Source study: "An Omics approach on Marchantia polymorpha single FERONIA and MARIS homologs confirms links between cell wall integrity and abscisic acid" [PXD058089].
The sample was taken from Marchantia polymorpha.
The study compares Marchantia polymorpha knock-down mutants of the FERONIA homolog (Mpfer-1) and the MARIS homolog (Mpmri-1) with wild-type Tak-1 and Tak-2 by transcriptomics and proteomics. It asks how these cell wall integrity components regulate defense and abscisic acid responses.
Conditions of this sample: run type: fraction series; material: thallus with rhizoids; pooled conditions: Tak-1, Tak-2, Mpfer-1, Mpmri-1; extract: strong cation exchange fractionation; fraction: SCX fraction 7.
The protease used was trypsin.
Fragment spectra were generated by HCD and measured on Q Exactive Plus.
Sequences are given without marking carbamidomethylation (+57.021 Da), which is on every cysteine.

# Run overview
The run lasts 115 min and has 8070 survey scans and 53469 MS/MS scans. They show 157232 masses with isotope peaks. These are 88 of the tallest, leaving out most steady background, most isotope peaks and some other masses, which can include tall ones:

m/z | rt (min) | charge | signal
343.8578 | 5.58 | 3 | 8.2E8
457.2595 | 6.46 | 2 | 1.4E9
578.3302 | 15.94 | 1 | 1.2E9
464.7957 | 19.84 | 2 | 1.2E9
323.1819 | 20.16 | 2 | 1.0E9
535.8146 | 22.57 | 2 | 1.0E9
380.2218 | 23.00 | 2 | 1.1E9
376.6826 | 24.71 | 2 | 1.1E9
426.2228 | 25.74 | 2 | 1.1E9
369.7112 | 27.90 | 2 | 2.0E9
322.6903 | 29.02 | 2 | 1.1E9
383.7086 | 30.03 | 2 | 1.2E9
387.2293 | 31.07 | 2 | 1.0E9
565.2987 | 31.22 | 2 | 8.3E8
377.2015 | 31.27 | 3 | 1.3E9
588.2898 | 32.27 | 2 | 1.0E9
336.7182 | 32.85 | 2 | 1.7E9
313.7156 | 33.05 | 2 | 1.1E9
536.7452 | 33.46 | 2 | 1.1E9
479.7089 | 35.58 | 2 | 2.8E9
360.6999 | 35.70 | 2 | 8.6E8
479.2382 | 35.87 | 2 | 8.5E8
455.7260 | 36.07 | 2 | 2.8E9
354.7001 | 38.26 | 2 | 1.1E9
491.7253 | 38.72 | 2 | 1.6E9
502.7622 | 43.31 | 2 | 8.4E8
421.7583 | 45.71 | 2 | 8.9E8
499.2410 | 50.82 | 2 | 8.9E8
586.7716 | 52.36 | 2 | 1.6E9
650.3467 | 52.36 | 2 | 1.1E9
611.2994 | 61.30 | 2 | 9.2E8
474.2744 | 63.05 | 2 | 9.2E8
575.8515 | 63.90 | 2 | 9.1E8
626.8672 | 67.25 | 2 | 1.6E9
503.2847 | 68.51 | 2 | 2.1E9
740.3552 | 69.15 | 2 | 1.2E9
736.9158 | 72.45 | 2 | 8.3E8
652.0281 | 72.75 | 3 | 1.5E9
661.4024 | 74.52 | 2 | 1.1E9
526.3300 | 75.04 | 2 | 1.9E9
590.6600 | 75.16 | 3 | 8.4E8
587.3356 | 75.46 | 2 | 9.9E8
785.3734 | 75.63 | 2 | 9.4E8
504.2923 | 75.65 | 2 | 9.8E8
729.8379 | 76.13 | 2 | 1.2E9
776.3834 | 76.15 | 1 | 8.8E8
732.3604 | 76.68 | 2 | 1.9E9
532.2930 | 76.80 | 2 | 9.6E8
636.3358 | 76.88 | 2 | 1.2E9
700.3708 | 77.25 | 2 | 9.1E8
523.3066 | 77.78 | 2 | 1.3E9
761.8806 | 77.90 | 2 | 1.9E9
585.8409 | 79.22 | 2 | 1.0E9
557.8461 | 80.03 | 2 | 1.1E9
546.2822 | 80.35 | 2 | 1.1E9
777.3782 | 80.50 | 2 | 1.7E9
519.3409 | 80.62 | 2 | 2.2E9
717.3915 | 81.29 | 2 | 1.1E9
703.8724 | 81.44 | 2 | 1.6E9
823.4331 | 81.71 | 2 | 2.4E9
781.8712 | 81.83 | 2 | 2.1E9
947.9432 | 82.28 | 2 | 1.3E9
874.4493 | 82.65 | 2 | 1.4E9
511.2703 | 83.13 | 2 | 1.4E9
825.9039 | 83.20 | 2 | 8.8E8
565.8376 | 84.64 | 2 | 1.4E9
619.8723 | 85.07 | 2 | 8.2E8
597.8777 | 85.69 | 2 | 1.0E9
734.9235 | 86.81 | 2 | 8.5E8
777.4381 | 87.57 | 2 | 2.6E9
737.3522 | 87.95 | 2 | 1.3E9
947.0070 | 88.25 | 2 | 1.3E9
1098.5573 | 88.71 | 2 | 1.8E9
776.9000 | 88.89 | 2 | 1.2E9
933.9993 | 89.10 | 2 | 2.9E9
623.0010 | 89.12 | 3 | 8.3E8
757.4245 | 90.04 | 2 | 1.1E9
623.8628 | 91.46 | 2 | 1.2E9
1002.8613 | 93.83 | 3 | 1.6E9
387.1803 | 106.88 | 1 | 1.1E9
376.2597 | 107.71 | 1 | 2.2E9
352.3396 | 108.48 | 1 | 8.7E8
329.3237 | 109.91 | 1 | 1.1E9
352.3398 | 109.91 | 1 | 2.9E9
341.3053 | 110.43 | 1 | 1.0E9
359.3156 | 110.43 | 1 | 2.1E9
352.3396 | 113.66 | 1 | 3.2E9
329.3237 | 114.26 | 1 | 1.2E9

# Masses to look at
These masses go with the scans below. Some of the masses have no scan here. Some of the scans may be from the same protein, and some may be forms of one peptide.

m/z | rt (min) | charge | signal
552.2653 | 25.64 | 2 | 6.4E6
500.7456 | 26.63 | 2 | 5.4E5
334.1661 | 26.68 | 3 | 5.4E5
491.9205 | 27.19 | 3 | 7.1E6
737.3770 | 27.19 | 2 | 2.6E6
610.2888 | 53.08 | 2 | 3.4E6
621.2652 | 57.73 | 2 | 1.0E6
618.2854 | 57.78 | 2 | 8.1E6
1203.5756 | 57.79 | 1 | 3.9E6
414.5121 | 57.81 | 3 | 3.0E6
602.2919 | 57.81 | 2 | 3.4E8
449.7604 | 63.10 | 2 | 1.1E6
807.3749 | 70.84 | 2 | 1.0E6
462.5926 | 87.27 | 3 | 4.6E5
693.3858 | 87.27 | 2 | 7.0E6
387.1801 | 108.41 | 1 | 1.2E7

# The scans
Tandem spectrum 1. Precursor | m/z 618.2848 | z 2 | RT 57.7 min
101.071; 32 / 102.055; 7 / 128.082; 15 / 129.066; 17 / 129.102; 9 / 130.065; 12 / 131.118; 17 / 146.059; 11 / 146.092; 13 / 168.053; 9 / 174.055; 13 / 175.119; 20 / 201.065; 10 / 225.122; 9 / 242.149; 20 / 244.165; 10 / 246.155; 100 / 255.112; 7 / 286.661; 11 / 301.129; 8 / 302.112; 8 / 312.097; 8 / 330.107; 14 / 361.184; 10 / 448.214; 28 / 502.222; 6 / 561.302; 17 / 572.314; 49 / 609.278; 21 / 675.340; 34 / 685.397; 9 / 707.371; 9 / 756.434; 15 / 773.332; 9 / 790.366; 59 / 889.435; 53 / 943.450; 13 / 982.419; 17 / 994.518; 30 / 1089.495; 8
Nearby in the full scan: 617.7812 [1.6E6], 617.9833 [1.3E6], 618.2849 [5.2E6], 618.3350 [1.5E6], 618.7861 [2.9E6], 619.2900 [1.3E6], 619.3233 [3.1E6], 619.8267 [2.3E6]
Explained peaks:
mz,ion
175.119,y1
246.155,y2
361.184,y3
448.214,y4
561.302,y5
675.340,y6
790.366,y7
889.435,y8
1089.495,y9-H2O
330.107,b2-NH3
101.071,a1
609.278,precursor-H2O^2+
Match: QW(+31.99)VDNLSDAR
Chance of being right: 0.90
Could also be: none

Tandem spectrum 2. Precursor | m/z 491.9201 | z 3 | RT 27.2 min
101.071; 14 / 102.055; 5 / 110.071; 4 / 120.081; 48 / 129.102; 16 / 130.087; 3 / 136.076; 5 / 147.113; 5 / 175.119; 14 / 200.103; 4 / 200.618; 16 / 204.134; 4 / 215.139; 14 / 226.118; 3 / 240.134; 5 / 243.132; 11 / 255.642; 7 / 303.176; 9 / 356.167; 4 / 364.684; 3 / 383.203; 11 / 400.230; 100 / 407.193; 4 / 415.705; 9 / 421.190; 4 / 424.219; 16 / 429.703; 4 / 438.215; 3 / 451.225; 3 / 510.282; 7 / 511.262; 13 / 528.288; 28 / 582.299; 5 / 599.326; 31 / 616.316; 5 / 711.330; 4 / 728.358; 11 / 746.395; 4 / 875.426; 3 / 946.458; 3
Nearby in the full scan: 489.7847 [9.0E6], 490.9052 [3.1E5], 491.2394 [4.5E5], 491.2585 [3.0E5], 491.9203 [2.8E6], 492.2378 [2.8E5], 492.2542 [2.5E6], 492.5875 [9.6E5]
Explained peaks:
mz,ion
175.119,y1
303.176,y3
400.230,y4
200.618,y4^2+
528.288,y5
599.326,y6
746.395,y7
616.316,y11^2+
243.132,b2
728.358,b6
364.684,b6^2+
875.426,b7
438.215,b7^2+
946.458,b8
383.203,y4-NH3
511.262,y5-NH3
582.299,y6-NH3
711.330,b6-NH3
356.167,b6-NH3^2+
429.703,b7-NH3^2+
215.139,a2
200.103,internal AQ
226.118,internal QP
101.071,imm(Q)
102.055,imm(E)
120.081,imm(F)
Match: IEKENNFAQPGAR
Chance of being right: 0.99
Could also be: none

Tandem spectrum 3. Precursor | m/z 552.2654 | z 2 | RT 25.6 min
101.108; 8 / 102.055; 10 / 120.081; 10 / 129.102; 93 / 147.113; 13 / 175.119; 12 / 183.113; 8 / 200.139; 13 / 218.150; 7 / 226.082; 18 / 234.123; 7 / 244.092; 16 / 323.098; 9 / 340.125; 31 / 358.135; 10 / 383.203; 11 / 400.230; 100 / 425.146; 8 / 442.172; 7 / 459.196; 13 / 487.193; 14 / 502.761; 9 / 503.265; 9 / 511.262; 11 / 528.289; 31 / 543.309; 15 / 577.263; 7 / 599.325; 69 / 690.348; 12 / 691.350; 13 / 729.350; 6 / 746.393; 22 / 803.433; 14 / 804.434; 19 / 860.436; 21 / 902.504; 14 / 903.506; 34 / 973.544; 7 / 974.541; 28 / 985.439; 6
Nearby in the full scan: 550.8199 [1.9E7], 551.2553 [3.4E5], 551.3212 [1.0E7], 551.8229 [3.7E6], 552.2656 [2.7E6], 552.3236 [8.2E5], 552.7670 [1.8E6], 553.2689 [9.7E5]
Compared with scan 2, the neutral mass is about 370.22 Da lighter. Shared peaks include that scan's y1, y4, y5, y6 and y7. Moved by the same mass: that scan's b6 to 358.135 (b3 here).
Explained peaks:
mz,ion
175.119,y1
400.230,y4
528.289,y5
599.325,y6
746.393,y7
860.436,y8
244.092,b2
358.135,b3
383.203,y4-NH3
511.262,y5-NH3
226.082,b2-H2O
340.125,b3-H2O
487.193,b4-H2O
102.055,a1
120.081,imm(F)
Match: ENNFAQPGAR
Chance of being right: 0.99
Could also be: none

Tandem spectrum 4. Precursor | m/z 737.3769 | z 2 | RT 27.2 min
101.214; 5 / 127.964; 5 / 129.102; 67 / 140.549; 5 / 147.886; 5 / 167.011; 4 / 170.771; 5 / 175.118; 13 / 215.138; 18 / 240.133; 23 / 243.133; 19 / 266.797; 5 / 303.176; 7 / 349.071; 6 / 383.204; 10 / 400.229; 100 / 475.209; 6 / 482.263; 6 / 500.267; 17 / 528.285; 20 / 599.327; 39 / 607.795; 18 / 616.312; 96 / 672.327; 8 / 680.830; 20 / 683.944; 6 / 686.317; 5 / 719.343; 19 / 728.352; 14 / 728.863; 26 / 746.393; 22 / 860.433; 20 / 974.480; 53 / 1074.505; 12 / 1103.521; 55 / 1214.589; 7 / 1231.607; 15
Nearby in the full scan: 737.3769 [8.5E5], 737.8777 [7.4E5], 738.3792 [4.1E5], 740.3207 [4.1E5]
Same neutral mass as scan 2, at another charge and at about the same time. Recurring here: that scan's b6, y1, y3, y4, y5, y6, y7 and y11^2+.
Explained peaks:
mz,ion
175.118,y1
303.176,y3
400.229,y4
528.285,y5
599.327,y6
746.393,y7
860.433,y8
974.480,y9
1103.521,y10
1231.607,y11
616.312,y11^2+
680.830,y12^2+
243.133,b2
500.267,b4
728.352,b6
1074.505,b9
383.204,y4-NH3
1214.589,y11-NH3
607.795,y11-NH3^2+
672.327,y12-NH3^2+
482.263,b4-H2O
215.138,a2
728.863,precursor-NH3^2+
Match: IEKENNFAQPGAR
Chance of being right: 0.99
Could also be: none

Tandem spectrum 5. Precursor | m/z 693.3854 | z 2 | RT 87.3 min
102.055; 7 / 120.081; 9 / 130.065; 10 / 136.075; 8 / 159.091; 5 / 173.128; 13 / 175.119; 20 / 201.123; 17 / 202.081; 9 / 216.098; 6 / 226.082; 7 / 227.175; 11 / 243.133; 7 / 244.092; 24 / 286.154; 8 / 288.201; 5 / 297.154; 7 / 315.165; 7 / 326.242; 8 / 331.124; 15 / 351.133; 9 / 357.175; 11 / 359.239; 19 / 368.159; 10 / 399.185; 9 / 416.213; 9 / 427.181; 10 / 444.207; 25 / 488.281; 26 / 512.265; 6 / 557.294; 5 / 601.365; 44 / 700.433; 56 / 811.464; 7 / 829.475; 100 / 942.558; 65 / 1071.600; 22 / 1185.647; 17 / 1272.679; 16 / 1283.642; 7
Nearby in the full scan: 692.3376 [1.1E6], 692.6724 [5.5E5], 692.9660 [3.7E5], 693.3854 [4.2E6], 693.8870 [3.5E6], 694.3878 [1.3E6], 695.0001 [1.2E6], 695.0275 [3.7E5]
Explained peaks:
mz,ion
175.119,y1
288.201,y2
359.239,y3
488.281,y4
601.365,y5
700.433,y6
829.475,y7
942.558,y8
1071.600,y9
1185.647,y10
1272.679,y11
201.123,b2
315.165,b3
444.207,b4
557.294,b5
811.464,y7-H2O
297.154,b3-H2O
427.181,b4-NH3
173.128,a2
416.213,a4
202.081,internal SN
216.098,internal NE-CO
226.082,internal NE-H2O
243.133,internal EL
244.092,internal NE
331.124,internal SNE
357.175,internal NEL
102.055,imm(E)
Match: LSNELEVLEALR
Chance of being right: 0.99
Could also be: none

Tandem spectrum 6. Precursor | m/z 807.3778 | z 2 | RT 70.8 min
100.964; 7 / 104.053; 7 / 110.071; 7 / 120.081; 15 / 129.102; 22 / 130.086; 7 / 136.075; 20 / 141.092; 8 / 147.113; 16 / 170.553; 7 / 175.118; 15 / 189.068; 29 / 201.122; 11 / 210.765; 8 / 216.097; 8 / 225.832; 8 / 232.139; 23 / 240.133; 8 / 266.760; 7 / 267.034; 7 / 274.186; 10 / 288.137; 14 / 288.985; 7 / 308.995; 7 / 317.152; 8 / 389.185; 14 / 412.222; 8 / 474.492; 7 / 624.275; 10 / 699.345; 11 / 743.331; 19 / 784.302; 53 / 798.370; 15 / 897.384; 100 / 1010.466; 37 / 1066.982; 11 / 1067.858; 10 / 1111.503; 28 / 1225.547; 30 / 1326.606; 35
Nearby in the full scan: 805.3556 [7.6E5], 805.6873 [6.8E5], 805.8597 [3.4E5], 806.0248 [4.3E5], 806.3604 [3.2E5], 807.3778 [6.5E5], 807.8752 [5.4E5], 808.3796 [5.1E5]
Explained peaks:
mz,ion
175.118,y1
232.139,y2
624.275,y5
784.302,y6
897.384,y7
1010.466,y8
1225.547,y10
1326.606,y11
189.068,b2
288.137,b3
389.185,b4
699.345,b7-H2O
798.370,precursor-H2O^2+
201.122,internal VT
216.097,internal TN
104.053,imm(M)
136.075,imm(Y)
Match: MGVTNTIICNYDGR
Chance of being right: 0.99
Could also be: none

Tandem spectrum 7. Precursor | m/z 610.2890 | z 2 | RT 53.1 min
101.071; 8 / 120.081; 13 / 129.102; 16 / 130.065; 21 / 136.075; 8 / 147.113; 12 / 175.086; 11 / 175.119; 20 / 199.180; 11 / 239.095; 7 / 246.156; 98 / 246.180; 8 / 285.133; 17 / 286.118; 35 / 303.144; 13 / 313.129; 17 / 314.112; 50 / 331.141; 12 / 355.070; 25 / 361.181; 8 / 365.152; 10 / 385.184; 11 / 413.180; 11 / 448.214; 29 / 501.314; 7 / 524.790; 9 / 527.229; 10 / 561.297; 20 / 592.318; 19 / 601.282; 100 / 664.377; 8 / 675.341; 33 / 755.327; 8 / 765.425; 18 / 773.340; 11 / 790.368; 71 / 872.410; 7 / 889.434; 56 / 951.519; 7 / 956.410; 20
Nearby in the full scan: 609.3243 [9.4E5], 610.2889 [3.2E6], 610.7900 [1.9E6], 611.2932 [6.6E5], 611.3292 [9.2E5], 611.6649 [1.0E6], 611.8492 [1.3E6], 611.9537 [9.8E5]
Against scan 1, this peptide measures about 15.99 Da lighter. Recurring here: scan 1's y1, y2, y3, y4, y5, y6, y7 and y8.
Explained peaks:
mz,ion
175.119,y1
246.156,y2
361.181,y3
448.214,y4
561.297,y5
675.341,y6
790.368,y7
889.434,y8
331.141,b2
773.340,y7-NH3
872.410,y8-NH3
313.129,b2-H2O
314.112,b2-NH3
413.180,b3-NH3
527.229,b4-H2O
755.327,b6-NH3
956.410,b8-H2O
101.071,a1
303.144,a2
601.282,precursor-H2O^2+
Match: QW(+15.99)VDNLSDAR
Chance of being right: 0.75
Could also be: none

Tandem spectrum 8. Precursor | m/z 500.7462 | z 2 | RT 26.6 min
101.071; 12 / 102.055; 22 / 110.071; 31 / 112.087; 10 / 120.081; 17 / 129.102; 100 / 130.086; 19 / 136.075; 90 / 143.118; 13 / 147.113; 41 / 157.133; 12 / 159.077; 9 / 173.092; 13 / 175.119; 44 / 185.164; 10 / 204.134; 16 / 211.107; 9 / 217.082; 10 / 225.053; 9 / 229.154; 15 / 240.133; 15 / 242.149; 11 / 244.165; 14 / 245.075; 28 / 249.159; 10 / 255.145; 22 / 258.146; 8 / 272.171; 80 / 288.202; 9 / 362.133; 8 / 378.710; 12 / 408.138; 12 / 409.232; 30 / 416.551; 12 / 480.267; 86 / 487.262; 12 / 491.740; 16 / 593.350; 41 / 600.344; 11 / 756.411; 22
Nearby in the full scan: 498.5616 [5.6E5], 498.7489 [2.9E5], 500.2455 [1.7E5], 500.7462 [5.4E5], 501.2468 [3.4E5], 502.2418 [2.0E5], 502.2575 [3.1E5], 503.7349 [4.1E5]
Explained peaks:
mz,ion
175.119,y1
272.171,y2
409.232,y3
480.267,y4
593.350,y5
756.411,y6
378.710,y6^2+
245.075,b2
408.138,b3
255.145,y2-NH3
102.055,a1
217.082,a2
491.740,precursor-H2O^2+
110.071,imm(H)
112.087,imm(R-NH3)
136.075,imm(Y)
Match: EDYLAHPR
Chance of being right: 0.99
Could also be: none

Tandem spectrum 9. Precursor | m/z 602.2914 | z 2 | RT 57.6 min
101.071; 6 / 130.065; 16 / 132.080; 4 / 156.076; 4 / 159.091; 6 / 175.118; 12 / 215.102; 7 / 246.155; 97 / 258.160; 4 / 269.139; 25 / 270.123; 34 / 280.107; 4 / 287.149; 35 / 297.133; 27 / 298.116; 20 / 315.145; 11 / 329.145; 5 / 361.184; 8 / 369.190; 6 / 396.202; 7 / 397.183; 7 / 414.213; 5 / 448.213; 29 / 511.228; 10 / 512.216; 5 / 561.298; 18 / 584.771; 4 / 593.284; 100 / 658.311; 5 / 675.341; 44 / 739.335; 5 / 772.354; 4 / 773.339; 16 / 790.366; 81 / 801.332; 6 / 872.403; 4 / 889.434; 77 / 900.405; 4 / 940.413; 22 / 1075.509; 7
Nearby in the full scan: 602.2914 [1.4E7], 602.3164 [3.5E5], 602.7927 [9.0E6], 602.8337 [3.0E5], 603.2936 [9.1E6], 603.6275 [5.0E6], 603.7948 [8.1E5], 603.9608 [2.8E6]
Against scan 1, this peptide measures about 31.99 Da lighter. Shared peaks include scan 1's y1, y2, y3, y4, y5, y6, y7 and y8.
Explained peaks:
mz,ion
175.118,y1
246.155,y2
361.184,y3
448.213,y4
561.298,y5
675.341,y6
790.366,y7
889.434,y8
1075.509,y9
315.145,b2
414.213,b3
658.311,y6-NH3
772.354,y7-H2O
773.339,y7-NH3
872.403,y8-NH3
297.133,b2-H2O
298.116,b2-NH3
396.202,b3-H2O
397.183,b3-NH3
511.228,b4-H2O
512.216,b4-NH3
739.335,b6-NH3
940.413,b8-H2O
101.071,a1
287.149,a2
593.284,precursor-H2O^2+
215.102,internal VD
329.145,internal VDN
159.091,imm(W)
Match: QWVDNLSDAR
Chance of being right: 0.99
Could also be: none

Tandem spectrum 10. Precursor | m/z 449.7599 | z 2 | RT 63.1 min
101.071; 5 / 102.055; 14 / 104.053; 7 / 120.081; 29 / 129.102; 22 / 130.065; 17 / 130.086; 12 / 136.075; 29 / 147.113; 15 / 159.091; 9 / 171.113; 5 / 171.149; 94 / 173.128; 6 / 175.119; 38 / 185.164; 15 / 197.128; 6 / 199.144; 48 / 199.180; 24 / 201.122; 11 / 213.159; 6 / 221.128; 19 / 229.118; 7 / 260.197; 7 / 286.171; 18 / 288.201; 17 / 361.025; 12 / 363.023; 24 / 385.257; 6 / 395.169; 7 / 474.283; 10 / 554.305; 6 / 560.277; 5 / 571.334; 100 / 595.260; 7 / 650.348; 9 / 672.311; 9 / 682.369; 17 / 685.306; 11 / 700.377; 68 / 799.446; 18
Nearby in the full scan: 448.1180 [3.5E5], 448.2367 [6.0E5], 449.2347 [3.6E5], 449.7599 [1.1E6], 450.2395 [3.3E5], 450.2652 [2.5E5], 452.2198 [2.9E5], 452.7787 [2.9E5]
Explained peaks:
mz,ion
175.119,y1
288.201,y2
474.283,y3
571.334,y4
286.171,y4^2+
700.377,y5
799.446,y6
199.144,b2
554.305,y4-NH3
682.369,y5-H2O
171.149,a2
201.122,internal VE-CO
229.118,internal VE
102.055,imm(E)
159.091,imm(W)
Match: VVEPWLR
Chance of being right: 0.99
Could also be: none

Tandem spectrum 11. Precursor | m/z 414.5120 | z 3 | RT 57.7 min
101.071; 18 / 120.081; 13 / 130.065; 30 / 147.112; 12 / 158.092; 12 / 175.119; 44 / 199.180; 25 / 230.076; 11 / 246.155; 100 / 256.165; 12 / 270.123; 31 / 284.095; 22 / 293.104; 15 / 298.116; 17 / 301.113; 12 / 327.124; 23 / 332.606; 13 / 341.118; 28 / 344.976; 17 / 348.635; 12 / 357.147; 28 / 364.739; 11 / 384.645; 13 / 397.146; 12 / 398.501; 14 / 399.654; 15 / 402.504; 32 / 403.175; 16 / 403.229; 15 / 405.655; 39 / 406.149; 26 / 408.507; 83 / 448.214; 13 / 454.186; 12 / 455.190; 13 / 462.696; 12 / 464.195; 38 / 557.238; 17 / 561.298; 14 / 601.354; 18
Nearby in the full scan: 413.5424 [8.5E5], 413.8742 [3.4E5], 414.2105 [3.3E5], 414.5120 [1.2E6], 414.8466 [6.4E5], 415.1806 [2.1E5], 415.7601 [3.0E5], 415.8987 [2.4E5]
Against scan 9, this peptide measures about 37.95 Da heavier. Shared peaks include scan 9's y1, y2, y4 and y5.
Explained peaks:
mz,ion
175.119,y1
246.155,y2
448.214,y4
561.298,y5
464.195,y8^2+
557.238,y9^2+
158.092,y1-NH3
405.655,y7-H2O^2+
406.149,y7-NH3^2+
455.190,y8-H2O^2+
298.116,b2-NH3
101.071,a1
408.507,precursor-H2O^3+
Match: QWVDNLSDAR and a calcium ion in place of two protons (+37.947 Da), position not fixed by the fragments
Chance of being right: 0.90
Could also be: none

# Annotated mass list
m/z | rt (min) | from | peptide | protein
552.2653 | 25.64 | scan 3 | ENNFAQPGAR | Catalase (A0A176WER9)
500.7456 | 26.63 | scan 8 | EDYLAHPR | Glycosyltransferase 61 catalytic domain-containing protein (A0A176WSZ8)
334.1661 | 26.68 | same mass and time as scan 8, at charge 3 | EDYLAHPR | Glycosyltransferase 61 catalytic domain-containing protein (A0A176WSZ8)
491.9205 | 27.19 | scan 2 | IEKENNFAQPGAR | Catalase (A0A176WER9)
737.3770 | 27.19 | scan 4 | IEKENNFAQPGAR | Catalase (A0A176WER9)
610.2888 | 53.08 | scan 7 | QW(+15.99)VDNLSDAR (uncertain) | Catalase (A0A176WER9), if the peptide is right
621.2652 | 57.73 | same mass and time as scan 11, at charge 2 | QWVDNLSDAR, carrying a calcium ion in place of two protons (+37.947 Da) at an undetermined site | Catalase (A0A176WER9)
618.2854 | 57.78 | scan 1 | QW(+31.99)VDNLSDAR | Catalase (A0A176WER9)
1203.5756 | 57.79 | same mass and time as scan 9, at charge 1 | QWVDNLSDAR | Catalase (A0A176WER9)
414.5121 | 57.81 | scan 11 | QWVDNLSDAR + a calcium ion in place of two protons (+37.947 Da) (site open) | Catalase (A0A176WER9)
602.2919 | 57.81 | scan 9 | QWVDNLSDAR | Catalase (A0A176WER9)
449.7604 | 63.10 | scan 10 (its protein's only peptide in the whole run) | VVEPWLR | ABC transporter domain-containing protein (A0A176VHF3) (rests on one peptide)
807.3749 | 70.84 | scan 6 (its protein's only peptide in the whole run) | MGVTNTIICNYDGR | 3'-phosphate/5'-hydroxy nucleic acid ligase (A0A176WT43) (rests on one peptide)
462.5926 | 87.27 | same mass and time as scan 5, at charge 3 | LSNELEVLEALR | Glycosyltransferase 61 catalytic domain-containing protein (A0A176WSZ8)
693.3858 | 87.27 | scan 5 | LSNELEVLEALR | Glycosyltransferase 61 catalytic domain-containing protein (A0A176WSZ8)
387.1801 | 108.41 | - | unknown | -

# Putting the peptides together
- Scans 1, 2, 3, 4, 9 and 11: 3 peptides of Catalase (AXG93_3415s1390, A0A176WER9). These scans cover residues 487-499 and 514-523 of its 557 residues. Scan 7 may belong here too.
- Scans 5 and 8: 2 peptides of Glycosyltransferase 61 catalytic domain-containing protein (AXG93_1154s1270, A0A176WSZ8). These scans cover residues 378-385 and 394-405 of its 527 residues.